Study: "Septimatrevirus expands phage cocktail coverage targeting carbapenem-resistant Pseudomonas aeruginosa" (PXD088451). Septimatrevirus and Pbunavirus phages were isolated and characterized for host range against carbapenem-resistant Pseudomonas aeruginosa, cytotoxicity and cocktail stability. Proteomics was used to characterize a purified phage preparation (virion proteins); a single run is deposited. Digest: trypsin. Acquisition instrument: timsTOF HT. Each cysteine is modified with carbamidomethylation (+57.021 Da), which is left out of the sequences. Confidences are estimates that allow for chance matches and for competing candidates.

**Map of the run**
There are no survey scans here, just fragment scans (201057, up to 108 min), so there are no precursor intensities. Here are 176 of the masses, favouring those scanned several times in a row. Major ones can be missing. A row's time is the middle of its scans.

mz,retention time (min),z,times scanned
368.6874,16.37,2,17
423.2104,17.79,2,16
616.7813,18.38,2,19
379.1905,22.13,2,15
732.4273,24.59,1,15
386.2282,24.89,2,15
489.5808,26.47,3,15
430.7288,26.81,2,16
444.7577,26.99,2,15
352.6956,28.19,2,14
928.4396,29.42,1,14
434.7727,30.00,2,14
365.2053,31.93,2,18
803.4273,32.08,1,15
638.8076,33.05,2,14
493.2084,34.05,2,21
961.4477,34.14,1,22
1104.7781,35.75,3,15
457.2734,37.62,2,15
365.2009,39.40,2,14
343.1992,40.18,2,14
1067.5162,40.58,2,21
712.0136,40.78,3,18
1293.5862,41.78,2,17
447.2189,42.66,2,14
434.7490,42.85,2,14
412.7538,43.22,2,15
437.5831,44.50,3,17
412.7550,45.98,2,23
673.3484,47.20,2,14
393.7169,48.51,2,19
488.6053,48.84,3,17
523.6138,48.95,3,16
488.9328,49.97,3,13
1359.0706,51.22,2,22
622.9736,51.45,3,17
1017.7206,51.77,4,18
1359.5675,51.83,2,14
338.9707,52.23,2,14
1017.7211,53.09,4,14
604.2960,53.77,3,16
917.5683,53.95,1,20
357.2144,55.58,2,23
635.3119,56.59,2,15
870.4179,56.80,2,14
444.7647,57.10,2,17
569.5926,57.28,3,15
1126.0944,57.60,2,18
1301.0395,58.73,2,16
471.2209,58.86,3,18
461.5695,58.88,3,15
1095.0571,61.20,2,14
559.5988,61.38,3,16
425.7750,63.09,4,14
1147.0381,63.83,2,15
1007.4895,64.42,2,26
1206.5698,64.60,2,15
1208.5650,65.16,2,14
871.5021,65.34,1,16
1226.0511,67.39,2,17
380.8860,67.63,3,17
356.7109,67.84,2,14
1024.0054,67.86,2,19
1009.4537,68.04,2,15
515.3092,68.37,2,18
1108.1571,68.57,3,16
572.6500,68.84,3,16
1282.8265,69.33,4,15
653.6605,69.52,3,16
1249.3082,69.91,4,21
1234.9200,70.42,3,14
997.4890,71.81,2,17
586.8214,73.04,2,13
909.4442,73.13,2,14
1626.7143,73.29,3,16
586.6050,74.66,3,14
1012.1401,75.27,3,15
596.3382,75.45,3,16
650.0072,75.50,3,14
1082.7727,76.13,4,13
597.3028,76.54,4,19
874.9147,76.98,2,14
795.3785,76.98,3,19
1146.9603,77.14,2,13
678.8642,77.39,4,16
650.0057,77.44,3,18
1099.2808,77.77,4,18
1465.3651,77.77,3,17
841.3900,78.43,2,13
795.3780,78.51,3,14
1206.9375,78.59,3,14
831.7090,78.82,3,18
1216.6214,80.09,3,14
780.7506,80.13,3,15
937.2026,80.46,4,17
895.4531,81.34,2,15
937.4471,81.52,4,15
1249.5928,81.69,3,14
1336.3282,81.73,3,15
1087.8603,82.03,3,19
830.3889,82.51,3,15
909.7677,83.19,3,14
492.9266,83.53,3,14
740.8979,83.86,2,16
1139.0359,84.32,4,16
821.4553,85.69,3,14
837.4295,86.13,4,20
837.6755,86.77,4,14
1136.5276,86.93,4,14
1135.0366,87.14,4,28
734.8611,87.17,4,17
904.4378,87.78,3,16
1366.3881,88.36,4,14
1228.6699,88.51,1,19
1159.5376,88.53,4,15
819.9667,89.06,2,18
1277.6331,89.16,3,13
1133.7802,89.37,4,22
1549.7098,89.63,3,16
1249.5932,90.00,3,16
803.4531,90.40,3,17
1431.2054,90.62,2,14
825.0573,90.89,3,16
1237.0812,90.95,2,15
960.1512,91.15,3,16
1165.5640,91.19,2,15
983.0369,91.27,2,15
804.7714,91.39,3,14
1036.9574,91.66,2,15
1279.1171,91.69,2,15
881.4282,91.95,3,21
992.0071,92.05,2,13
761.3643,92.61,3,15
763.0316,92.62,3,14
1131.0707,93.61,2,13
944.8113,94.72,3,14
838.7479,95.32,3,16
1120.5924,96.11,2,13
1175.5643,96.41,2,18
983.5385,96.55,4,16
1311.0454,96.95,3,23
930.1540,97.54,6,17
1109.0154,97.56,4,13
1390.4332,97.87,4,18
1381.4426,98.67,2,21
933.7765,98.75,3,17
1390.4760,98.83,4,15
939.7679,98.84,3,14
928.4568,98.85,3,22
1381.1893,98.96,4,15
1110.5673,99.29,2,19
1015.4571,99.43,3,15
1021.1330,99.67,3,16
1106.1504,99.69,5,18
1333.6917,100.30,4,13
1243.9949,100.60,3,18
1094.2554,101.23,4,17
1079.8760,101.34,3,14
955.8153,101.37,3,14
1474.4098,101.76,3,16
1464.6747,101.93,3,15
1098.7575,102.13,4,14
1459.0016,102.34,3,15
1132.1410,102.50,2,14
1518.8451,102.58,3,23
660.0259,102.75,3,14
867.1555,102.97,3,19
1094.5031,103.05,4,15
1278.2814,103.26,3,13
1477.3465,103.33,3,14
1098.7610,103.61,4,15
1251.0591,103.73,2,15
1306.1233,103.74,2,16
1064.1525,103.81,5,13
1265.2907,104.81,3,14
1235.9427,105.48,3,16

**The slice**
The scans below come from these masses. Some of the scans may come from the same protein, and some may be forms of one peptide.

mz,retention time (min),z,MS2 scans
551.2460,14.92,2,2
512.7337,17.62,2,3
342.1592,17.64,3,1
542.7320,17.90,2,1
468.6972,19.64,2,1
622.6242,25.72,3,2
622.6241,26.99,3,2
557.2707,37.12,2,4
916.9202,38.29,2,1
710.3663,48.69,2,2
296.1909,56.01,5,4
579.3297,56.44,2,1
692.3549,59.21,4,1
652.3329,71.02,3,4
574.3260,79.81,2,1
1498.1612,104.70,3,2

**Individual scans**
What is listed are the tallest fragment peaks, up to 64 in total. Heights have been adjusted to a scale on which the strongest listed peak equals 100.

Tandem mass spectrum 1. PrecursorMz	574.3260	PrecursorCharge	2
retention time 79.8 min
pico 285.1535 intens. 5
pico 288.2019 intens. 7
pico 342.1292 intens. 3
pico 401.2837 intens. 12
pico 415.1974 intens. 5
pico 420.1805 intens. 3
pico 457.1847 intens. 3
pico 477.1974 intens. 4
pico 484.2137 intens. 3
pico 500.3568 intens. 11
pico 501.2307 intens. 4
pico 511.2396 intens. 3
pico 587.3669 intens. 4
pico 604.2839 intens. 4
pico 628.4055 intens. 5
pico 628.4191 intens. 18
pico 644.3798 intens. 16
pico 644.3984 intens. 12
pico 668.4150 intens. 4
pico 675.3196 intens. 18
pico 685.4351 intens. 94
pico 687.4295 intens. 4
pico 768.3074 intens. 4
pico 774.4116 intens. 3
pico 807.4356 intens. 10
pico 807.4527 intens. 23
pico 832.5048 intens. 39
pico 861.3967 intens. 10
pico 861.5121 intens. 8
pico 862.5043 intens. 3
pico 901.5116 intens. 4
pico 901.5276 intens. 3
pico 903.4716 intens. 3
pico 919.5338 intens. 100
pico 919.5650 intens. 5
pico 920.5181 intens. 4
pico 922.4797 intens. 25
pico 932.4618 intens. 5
Suggested sequence: DISFGQVLLR (prob. 99%)
Identified fragments: 288.2019 (y2) | 401.2837 (y3) | 500.3568 (y4) | 628.4191 (y5) | 685.4351 (y6) | 832.5048 (y7) | 919.5338 (y8) | 668.4150 (y6-NH3) | 901.5276 (y8-H2O) | 285.1535 (internal-GQV)

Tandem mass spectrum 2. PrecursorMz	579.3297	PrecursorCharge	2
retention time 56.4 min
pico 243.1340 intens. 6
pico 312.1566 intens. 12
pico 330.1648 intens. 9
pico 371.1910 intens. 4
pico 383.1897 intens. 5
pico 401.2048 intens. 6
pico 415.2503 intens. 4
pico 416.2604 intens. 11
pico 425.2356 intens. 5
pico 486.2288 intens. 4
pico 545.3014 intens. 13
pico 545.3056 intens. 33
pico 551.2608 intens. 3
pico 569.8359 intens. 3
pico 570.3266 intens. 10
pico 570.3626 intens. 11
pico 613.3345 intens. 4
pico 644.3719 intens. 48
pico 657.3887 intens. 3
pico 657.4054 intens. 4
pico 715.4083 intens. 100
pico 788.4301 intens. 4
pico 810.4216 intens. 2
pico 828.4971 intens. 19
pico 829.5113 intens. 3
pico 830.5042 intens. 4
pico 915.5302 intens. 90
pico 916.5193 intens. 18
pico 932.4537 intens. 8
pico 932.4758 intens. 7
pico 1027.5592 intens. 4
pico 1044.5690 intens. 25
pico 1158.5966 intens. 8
Suggested sequence: IESLAVEQLR (prob. 99%)
Identified fragments: 416.2604 (y3) | 545.3056 (y4) | 644.3719 (y5) | 715.4083 (y6) | 828.4971 (y7) | 915.5302 (y8) | 1044.5690 (y9) | 243.1340 (b2) | 330.1648 (b3) | 312.1566 (b3-H2O) | 425.2356 (b4-H2O) | 570.3266 (parent-H2O++) | 371.1910 (internal-EQL) | 401.2048 (internal-ESLA)

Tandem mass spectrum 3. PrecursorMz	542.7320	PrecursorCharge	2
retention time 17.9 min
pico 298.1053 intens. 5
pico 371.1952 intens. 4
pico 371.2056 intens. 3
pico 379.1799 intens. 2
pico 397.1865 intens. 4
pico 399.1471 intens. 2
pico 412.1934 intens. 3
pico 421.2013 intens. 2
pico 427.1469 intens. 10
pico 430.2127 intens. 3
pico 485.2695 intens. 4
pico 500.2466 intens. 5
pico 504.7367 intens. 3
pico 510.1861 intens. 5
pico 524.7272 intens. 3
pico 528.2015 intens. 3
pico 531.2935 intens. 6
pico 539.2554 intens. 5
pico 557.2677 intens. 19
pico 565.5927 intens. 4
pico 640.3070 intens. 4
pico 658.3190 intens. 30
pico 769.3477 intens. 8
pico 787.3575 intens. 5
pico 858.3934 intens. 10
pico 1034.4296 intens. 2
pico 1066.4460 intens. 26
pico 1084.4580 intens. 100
Suggested sequence: [Gln->pyro-Glu]-QDAETGEHSK (prob. 99%)
Identified fragments: 371.2056 (y3) | 500.2466 (y4) | 557.2677 (y5) | 658.3190 (y6) | 787.3575 (y7) | 858.3934 (y8) | 298.1053 (b3) | 427.1469 (b4) | 528.2015 (b5) | 539.2554 (y5-H2O) | 640.3070 (y6-H2O) | 769.3477 (y7-H2O) | 510.1861 (b5-H2O) | 1084.4580 (parent)

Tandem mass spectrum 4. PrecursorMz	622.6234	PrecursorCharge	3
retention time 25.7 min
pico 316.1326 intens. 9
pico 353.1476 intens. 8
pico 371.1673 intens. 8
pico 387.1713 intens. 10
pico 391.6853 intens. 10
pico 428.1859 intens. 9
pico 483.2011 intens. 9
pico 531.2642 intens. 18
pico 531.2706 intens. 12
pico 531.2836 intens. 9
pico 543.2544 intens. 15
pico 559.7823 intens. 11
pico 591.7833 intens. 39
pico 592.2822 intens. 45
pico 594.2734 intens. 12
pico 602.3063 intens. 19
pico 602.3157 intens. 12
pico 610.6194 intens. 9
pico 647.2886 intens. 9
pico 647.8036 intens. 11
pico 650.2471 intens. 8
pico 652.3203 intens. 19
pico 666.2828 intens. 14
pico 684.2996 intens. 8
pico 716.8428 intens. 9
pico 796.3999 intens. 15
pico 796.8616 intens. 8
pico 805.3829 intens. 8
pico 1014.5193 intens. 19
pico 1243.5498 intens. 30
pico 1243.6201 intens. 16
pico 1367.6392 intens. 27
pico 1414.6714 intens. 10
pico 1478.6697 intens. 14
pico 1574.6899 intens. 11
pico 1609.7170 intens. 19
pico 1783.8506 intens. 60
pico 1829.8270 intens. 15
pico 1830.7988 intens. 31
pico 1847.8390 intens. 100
Suggested sequence: QQNQGQPAM[Oxidation]AGHAPMQR (prob. 99%)
Identified fragments: 531.2706 (y4) | 602.3063 (y5) | 796.3999 (y7) | 543.2544 (y10++) | 591.7833 (y11++) | 1367.6392 (y13) | 1609.7170 (y15) | 805.3829 (y15++) | 371.1673 (b3) | 684.2996 (b6) | 559.7823 (y11-CH4SO++) | 647.2886 (y12-NH3++) | 1478.6697 (y14-NH3) | 796.8616 (y15-NH3++) | 666.2828 (b6-H2O) | 316.1326 (internal-PAM[Oxidation]) | 387.1713 (internal-PAM[Oxidation]A) | 592.2822 (y11++ 13C)

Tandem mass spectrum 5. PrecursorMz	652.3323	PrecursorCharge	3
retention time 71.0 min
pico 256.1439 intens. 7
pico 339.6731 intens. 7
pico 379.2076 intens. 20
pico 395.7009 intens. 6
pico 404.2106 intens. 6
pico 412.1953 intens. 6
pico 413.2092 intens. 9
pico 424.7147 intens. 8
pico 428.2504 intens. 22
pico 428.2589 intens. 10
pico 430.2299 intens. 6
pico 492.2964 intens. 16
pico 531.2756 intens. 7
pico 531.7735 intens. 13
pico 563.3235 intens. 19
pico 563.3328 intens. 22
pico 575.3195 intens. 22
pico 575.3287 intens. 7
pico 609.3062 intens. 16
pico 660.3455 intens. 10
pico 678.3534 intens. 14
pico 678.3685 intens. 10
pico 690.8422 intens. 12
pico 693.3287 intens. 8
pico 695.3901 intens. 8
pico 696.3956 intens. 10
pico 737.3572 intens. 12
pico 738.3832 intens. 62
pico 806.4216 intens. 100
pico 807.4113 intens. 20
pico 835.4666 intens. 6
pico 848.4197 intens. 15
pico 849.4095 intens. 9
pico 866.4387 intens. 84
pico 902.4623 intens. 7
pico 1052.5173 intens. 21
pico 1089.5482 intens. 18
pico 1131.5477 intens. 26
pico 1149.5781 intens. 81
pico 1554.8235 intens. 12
Suggested sequence: LHQLADQPWQYFPSPK (prob. 99%)
Identified fragments: 428.2504 (y4) | 575.3195 (y5) | 738.3832 (y6) | 866.4387 (y7) | 1052.5173 (y8) | 1149.5781 (y9) | 379.2076 (b3) | 492.2964 (b4) | 563.3328 (b5) | 678.3534 (b6) | 806.4216 (b7) | 1089.5482 (b9) | 609.3062 (b10++) | 690.8422 (b11++) | 848.4197 (y7-H2O) | 849.4095 (y7-NH3) | 424.7147 (y7-H2O++) | 1131.5477 (y9-H2O) | 660.3455 (b6-H2O) | 412.1953 (internal-QPW)

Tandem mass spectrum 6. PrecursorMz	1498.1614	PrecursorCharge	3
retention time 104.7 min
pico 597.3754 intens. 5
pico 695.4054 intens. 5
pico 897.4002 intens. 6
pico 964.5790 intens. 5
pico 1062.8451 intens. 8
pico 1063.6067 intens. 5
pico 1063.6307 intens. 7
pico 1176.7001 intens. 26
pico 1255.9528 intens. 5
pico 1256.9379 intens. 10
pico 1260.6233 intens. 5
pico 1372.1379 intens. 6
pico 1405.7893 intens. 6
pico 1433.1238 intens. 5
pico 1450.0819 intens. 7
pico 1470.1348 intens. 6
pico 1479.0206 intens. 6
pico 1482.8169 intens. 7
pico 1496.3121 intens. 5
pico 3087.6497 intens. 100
Suggested sequence: unknown

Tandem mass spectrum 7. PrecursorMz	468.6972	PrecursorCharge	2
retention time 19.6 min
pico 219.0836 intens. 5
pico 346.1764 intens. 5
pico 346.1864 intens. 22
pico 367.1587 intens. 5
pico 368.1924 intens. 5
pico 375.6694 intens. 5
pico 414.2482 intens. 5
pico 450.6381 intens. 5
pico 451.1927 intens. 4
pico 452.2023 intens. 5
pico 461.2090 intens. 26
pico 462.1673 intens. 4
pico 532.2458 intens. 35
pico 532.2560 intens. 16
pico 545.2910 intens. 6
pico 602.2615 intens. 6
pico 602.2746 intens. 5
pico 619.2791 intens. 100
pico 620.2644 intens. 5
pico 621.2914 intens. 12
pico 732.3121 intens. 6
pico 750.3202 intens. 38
Suggested sequence: ADMSADGGGR (prob. 99%)
Identified fragments: 346.1864 (y4) | 461.2090 (y5) | 532.2458 (y6) | 619.2791 (y7) | 750.3202 (y8) | 375.6694 (y8++) | 602.2615 (y7-NH3) | 732.3121 (y8-H2O)

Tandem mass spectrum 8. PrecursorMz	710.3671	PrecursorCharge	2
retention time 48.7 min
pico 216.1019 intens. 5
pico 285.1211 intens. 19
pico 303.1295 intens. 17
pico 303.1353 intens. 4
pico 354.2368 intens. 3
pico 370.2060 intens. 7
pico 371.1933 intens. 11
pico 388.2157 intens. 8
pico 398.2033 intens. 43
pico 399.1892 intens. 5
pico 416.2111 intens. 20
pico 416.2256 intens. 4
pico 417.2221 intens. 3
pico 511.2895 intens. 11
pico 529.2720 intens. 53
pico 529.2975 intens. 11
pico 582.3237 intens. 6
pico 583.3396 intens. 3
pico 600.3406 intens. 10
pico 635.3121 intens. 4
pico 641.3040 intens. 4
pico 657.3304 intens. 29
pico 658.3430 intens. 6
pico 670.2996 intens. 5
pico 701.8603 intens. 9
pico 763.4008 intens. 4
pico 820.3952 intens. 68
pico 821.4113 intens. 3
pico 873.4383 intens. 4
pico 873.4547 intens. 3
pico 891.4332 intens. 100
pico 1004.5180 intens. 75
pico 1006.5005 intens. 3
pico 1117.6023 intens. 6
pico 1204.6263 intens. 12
Suggested sequence: TNSIIAYQPQER (prob. 99%)
Identified fragments: 529.2720 (y4) | 657.3304 (y5) | 820.3952 (y6) | 891.4332 (y7) | 1004.5180 (y8) | 1117.6023 (y9) | 1204.6263 (y10) | 216.1019 (b2) | 303.1295 (b3) | 416.2111 (b4) | 529.2975 (b5) | 600.3406 (b6) | 763.4008 (b7) | 285.1211 (b3-H2O) | 398.2033 (b4-H2O) | 399.1892 (b4-NH3) | 511.2895 (b5-H2O) | 582.3237 (b6-H2O) | 873.4383 (b8-H2O) | 701.8603 (parent-NH3++)

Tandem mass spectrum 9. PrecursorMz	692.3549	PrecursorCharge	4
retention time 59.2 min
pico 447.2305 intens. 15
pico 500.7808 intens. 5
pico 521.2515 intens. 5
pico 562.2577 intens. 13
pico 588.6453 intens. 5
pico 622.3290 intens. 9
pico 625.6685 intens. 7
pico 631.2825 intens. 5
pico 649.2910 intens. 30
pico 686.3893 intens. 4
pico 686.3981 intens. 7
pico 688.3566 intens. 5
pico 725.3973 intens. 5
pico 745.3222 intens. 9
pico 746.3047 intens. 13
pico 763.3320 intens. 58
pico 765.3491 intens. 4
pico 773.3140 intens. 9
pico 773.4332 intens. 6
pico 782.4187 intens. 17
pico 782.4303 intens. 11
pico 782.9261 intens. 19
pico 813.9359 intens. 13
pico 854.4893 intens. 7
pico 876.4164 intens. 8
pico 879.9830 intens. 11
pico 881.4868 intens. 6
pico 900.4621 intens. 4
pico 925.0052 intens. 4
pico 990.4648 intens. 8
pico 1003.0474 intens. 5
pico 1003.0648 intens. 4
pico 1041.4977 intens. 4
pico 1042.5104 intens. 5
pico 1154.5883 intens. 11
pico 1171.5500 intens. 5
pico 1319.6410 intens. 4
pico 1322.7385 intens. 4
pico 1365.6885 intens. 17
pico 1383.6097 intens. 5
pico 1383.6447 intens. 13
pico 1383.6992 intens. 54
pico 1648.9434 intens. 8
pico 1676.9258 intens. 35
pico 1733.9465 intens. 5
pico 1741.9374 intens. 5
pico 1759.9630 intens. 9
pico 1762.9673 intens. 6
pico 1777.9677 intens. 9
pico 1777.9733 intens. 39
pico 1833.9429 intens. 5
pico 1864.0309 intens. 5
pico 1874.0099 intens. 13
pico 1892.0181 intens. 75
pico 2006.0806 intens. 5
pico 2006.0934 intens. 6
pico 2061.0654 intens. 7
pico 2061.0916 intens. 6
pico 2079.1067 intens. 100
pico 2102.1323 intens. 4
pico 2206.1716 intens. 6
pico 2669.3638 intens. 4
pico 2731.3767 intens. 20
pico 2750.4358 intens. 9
Suggested sequence: none found

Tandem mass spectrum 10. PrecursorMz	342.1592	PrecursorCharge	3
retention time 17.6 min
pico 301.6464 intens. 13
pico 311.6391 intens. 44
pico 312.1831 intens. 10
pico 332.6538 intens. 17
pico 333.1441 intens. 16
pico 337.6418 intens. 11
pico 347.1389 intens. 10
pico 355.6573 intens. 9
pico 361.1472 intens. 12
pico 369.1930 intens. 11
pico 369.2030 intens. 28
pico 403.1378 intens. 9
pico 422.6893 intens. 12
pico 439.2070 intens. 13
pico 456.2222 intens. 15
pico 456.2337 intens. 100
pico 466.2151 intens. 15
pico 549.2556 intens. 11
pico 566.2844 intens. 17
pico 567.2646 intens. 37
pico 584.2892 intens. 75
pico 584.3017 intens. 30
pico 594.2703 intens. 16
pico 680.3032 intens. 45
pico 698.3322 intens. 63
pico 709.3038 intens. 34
Suggested sequence: YYNQSGHR (prob. 99%)
Identified fragments: 312.1831 (y2) | 369.2030 (y3) | 456.2337 (y4) | 584.2892 (y5) | 698.3322 (y6) | 439.2070 (y4-NH3) | 566.2844 (y5-H2O) | 567.2646 (y5-NH3) | 422.6893 (y7-NH3++)

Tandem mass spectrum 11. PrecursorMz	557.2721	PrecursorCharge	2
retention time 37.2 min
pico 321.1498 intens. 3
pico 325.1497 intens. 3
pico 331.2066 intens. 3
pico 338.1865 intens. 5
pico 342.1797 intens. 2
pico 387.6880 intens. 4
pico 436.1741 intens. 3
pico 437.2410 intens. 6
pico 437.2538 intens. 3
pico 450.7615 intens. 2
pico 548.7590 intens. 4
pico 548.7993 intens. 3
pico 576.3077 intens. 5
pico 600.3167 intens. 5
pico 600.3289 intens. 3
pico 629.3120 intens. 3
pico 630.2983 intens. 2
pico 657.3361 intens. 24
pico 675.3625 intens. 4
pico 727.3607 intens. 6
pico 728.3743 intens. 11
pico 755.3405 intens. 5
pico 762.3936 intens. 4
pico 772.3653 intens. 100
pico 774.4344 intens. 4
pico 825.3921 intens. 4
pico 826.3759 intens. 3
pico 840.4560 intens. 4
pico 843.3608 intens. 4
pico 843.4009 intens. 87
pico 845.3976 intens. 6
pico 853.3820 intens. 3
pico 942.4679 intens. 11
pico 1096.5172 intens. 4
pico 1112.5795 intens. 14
Suggested sequence: GNVAN[Deamidated]GYVYR (prob. 99%)
Identified fragments: 338.1865 (y2) | 437.2538 (y3) | 600.3167 (y4) | 657.3361 (y5) | 772.3653 (y6) | 843.4009 (y7) | 942.4679 (y8) | 342.1797 (b4) | 321.1498 (y2-NH3) | 755.3405 (y6-NH3) | 826.3759 (y7-NH3) | 325.1497 (b4-NH3) | 548.7590 (parent-NH3++)

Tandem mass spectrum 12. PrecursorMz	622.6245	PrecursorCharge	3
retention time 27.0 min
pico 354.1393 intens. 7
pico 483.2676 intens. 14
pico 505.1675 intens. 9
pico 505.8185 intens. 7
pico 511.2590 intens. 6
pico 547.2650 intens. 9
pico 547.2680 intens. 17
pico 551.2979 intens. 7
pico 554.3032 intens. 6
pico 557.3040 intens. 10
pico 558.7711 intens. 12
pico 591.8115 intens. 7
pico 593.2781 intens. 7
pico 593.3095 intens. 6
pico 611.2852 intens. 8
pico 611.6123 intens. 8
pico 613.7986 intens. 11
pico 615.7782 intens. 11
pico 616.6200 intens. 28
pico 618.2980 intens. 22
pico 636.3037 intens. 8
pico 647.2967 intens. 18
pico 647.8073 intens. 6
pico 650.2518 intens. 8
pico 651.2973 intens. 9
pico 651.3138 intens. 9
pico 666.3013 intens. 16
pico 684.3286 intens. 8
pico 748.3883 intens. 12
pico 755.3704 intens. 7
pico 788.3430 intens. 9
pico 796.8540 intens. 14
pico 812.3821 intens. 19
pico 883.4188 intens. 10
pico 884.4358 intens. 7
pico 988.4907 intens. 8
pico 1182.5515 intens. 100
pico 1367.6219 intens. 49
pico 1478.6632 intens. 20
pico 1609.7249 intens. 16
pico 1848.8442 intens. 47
Suggested sequence: QQNQGQPAMAGHAPM[Oxidation]QR (prob. 99%)
Identified fragments: 547.2650 (y4) | 618.2980 (y5) | 755.3704 (y6) | 812.3821 (y7) | 883.4188 (y8) | 1182.5515 (y11) | 1367.6219 (y13) | 684.3286 (y13++) | 1609.7249 (y15) | 483.2676 (y4-CH4SO) | 554.3032 (y5-CH4SO) | 748.3883 (y7-CH4SO) | 647.2967 (y12-NH3++) | 1478.6632 (y14-NH3) | 796.8540 (y15-NH3++) | 354.1393 (b3-NH3) | 666.3013 (b6-H2O) | 615.7782 (b12-H2O++) | 651.2973 (b13-H2O++) | 616.6200 (parent-H2O+++)

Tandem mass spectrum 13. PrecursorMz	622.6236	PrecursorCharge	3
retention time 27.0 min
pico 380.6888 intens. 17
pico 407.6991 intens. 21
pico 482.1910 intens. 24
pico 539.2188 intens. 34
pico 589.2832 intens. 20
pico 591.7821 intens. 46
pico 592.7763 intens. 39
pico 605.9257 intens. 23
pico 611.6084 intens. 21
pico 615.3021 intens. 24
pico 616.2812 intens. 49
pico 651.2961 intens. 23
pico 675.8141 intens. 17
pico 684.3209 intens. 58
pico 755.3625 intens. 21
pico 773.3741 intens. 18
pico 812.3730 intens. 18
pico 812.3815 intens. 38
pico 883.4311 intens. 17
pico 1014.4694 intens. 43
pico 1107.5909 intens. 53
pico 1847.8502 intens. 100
The same precursor as scan 12 and at about the same time. The peaks in common include scan 12's y6, y7, y8 and y13++.
Suggested sequence: QQNQGQPAMAGHAPM[Oxidation]QR (prob. 90%)
Identified fragments: 755.3625 (y6) | 812.3815 (y7) | 883.4311 (y8) | 1014.4694 (y9) | 591.7821 (y11++) | 684.3209 (y13++) | 675.8141 (y13-NH3++) | 482.1910 (b4-NH3) | 539.2188 (b5-NH3) | 651.2961 (b13-H2O++)

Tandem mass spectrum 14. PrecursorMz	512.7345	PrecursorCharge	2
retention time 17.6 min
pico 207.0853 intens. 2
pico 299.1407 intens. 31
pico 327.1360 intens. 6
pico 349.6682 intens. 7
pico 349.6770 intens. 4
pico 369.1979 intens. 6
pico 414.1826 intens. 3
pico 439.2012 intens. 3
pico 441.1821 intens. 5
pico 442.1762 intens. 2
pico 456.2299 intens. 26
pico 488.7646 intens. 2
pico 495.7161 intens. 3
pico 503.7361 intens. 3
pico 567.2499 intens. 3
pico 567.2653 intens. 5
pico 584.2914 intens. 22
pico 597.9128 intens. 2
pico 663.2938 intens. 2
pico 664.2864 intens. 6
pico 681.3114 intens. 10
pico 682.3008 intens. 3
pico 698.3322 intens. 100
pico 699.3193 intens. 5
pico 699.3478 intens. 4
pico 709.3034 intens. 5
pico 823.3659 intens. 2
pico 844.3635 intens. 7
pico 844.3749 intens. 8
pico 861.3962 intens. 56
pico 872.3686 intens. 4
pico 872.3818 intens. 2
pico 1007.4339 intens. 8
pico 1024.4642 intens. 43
The same neutral mass as scan 10, in a different charge state and at about the same time. Recurring here: that scan's y3, y4, y5 and y6.
Suggested sequence: YYNQSGHR (prob. 99%)
Identified fragments: 369.1979 (y3) | 456.2299 (y4) | 584.2914 (y5) | 698.3322 (y6) | 349.6682 (y6++) | 861.3962 (y7) | 327.1360 (b2) | 441.1821 (b3) | 439.2012 (y4-NH3) | 567.2653 (y5-NH3) | 681.3114 (y6-NH3) | 844.3749 (y7-NH3) | 299.1407 (a2) | 503.7361 (parent-H2O++) | 1024.4642 (parent)

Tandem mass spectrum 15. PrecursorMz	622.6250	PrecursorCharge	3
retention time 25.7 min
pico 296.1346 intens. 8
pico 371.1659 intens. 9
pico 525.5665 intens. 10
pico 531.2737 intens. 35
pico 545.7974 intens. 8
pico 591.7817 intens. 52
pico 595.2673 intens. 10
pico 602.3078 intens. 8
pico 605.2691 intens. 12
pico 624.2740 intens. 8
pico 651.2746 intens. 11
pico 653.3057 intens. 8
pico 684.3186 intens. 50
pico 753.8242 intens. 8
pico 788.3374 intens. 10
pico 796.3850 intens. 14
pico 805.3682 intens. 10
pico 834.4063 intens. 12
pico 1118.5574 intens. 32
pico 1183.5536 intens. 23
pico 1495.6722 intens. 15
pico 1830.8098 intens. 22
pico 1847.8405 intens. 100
Same precursor as scan 4 and at about the same time. The peaks in common include scan 4's b3, y4, y5, y7, y11++ and y15++.
Suggested sequence: QQNQGQPAM[Oxidation]AGHAPMQR (prob. 90%)
Identified fragments: 531.2737 (y4) | 602.3078 (y5) | 796.3850 (y7) | 591.7817 (y11++) | 1495.6722 (y14) | 805.3682 (y15++) | 371.1659 (b3) | 684.3186 (b6) | 1118.5574 (y11-CH4SO) | 624.2740 (b12-NH3++)

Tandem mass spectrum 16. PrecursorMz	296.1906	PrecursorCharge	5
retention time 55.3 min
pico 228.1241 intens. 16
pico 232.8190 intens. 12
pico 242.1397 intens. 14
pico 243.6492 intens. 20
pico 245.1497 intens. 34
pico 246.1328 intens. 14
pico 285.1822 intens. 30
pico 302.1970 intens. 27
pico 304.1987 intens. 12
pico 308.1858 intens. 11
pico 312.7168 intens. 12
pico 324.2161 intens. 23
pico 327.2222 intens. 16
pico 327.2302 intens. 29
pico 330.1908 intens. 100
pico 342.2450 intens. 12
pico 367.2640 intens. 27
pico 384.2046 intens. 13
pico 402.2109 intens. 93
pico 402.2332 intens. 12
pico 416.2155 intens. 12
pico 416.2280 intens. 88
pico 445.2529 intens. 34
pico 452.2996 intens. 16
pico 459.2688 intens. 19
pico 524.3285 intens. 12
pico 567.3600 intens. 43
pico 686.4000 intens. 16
Suggested sequence: unknown

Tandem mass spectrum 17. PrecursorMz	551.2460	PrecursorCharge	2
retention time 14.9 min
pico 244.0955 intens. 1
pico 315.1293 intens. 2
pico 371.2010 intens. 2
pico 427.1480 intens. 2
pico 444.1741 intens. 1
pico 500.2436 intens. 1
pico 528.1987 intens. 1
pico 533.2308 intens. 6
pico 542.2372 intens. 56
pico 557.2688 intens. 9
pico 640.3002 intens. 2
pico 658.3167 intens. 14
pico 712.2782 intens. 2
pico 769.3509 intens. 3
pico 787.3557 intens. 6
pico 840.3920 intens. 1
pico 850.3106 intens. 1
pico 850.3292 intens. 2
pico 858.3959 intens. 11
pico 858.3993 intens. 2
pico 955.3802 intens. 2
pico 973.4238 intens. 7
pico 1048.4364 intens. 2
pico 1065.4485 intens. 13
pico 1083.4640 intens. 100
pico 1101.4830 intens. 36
Compared with scan 3, the neutral mass is about 17.03 Da heavier. Shared peaks include scan 3's y3, y4, y5, y6, y7 and y8. Shifted by that mass: scan 3's b3 to 315.1293, b4 to 444.1741.
Suggested sequence: QDAETGEHSK (prob. 99%)
Identified fragments: 371.2010 (y3) | 500.2436 (y4) | 557.2688 (y5) | 658.3167 (y6) | 787.3557 (y7) | 858.3959 (y8) | 973.4238 (y9) | 244.0955 (b2) | 315.1293 (b3) | 444.1741 (b4) | 955.3802 (b9) | 640.3002 (y6-H2O) | 769.3509 (y7-H2O) | 840.3920 (y8-H2O) | 427.1480 (b4-NH3) | 528.1987 (b5-NH3) | 850.3292 (b8-H2O) | 542.2372 (parent-H2O++) | 1101.4830 (parent)

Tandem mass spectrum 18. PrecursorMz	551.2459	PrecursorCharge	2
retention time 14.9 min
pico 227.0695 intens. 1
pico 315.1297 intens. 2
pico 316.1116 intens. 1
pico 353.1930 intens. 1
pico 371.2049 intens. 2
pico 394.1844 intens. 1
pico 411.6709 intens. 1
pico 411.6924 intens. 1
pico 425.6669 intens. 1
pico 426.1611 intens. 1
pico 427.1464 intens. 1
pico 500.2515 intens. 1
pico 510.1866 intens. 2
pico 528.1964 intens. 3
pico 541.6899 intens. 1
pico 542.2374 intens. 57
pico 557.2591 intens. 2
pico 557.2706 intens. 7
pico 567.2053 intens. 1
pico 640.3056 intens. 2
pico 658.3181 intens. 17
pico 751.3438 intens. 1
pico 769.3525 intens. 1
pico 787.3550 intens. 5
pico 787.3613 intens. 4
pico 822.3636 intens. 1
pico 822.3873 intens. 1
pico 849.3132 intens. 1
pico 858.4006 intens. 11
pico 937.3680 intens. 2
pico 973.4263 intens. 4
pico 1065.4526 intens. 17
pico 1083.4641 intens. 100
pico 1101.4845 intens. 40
Same precursor as scan 17 and at about the same time. Recurring here: scan 17's b3, y3, y4, y5, y6, y7, y8 and y9.
Suggested sequence: QDAETGEHSK (prob. 99%)
Identified fragments: 371.2049 (y3) | 500.2515 (y4) | 557.2706 (y5) | 658.3181 (y6) | 787.3550 (y7) | 394.1844 (y7++) | 858.4006 (y8) | 973.4263 (y9) | 315.1297 (b3) | 353.1930 (y3-H2O) | 640.3056 (y6-H2O) | 769.3525 (y7-H2O) | 227.0695 (b2-NH3) | 426.1611 (b4-H2O) | 427.1464 (b4-NH3) | 528.1964 (b5-NH3) | 425.6669 (b8-H2O++) | 937.3680 (b9-H2O) | 542.2374 (parent-H2O++) | 1101.4845 (parent)

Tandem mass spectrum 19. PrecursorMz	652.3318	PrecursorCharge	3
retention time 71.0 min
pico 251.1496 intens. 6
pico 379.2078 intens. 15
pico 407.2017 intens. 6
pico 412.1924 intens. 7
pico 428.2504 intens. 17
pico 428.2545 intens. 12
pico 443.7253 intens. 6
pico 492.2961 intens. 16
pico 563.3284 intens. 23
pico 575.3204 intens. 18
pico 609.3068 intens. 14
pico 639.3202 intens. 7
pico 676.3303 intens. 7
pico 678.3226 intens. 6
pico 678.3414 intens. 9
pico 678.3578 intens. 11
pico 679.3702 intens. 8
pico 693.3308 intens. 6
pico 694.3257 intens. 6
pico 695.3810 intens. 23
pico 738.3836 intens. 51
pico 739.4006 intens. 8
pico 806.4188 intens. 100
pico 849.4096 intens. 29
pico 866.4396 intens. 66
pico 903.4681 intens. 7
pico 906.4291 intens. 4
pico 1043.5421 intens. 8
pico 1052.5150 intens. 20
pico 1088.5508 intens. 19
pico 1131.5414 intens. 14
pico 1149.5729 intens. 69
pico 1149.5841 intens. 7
Same precursor as scan 5 and at about the same time. Recurring here: that scan's b7, b10++, y4, y5, y6, y7, y8 and y9.
Suggested sequence: LHQLADQPWQYFPSPK (prob. 99%)
Identified fragments: 428.2504 (y4) | 575.3204 (y5) | 738.3836 (y6) | 866.4396 (y7) | 1052.5150 (y8) | 1149.5729 (y9) | 639.3202 (y10++) | 251.1496 (b2) | 379.2078 (b3) | 492.2961 (b4) | 563.3284 (b5) | 678.3578 (b6) | 806.4188 (b7) | 903.4681 (b8) | 609.3068 (b10++) | 849.4096 (y7-NH3) | 443.7253 (b8-NH3++)

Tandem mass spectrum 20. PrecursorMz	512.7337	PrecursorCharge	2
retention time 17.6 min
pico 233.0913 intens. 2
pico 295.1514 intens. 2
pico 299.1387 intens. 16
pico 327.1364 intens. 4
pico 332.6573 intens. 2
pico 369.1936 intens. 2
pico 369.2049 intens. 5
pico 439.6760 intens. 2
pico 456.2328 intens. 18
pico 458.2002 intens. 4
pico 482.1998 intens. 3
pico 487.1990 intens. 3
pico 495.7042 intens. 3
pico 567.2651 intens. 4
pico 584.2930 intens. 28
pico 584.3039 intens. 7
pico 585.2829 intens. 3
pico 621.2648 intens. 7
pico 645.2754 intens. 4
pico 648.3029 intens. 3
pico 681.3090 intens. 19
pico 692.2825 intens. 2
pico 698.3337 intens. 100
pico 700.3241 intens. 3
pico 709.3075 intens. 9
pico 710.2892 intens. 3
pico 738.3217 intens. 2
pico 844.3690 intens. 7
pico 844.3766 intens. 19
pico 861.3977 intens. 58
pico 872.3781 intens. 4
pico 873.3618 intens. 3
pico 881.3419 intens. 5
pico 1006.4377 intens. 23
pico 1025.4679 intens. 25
The same precursor as scan 14 and at about the same time. Recurring here: scan 14's b2, y3, y4, y5, y6 and y7.
Suggested sequence: YYNQSGHR (prob. 99%)
Identified fragments: 369.2049 (y3) | 456.2328 (y4) | 584.2930 (y5) | 698.3337 (y6) | 861.3977 (y7) | 327.1364 (b2) | 295.1514 (y2-NH3) | 567.2651 (y5-NH3) | 681.3090 (y6-NH3) | 844.3690 (y7-NH3) | 299.1387 (a2)

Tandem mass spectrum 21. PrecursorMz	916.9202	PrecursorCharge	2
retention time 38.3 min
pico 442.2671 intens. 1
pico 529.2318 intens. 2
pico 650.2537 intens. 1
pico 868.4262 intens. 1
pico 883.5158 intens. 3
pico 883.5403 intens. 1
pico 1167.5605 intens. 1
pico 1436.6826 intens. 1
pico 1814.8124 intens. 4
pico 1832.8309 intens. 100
Suggested sequence: [Gln->pyro-Glu]-QQNQGQPAMAGHAPMQR (prob. 60%)
Identified fragments: 650.2537 (b6-NH3) | 1832.8309 (parent)

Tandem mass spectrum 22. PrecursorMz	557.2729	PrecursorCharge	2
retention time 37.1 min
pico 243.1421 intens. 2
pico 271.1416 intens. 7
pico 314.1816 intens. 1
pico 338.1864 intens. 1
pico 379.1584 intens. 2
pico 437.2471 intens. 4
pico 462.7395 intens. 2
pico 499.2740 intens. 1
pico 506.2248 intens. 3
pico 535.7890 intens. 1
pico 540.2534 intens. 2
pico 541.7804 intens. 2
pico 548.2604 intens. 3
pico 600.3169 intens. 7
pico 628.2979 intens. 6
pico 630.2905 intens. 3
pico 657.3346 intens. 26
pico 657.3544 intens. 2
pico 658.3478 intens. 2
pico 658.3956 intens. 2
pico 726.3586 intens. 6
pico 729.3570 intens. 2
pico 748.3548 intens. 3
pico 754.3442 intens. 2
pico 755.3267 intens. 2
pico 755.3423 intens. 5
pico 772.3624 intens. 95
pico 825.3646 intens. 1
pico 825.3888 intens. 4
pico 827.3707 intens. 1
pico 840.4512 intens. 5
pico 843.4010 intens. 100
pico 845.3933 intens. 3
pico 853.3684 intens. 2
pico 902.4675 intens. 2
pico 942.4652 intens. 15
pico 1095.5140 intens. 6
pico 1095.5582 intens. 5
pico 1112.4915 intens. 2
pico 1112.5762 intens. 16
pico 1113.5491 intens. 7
The same precursor as scan 11 and at about the same time. Shared peaks include scan 11's y2, y3, y4, y5, y6, y7 and y8.
Suggested sequence: GNVAN[Deamidated]GYVYR (prob. 99%)
Identified fragments: 338.1864 (y2) | 437.2471 (y3) | 600.3169 (y4) | 657.3346 (y5) | 772.3624 (y6) | 843.4010 (y7) | 942.4652 (y8) | 271.1416 (b3) | 755.3423 (y6-NH3) | 243.1421 (a3) | 548.2604 (parent-H2O++)

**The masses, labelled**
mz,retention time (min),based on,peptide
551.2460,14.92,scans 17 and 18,QDAETGEHSK
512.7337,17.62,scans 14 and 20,YYNQSGHR
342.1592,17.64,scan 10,YYNQSGHR
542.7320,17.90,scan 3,[Gln->pyro-Glu]-QDAETGEHSK
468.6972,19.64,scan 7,ADMSADGGGR
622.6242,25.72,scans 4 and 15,QQNQGQPAM[Oxidation]AGHAPMQR
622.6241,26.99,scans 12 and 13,QQNQGQPAMAGHAPM[Oxidation]QR
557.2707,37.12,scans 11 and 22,GNVAN[Deamidated]GYVYR
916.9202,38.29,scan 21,[Gln->pyro-Glu]-QQNQGQPAMAGHAPMQR (uncertain)
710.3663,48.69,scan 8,TNSIIAYQPQER
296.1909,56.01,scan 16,unknown
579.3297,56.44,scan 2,IESLAVEQLR
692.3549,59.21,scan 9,unknown
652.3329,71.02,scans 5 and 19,LHQLADQPWQYFPSPK
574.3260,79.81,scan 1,DISFGQVLLR
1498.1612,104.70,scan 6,unknown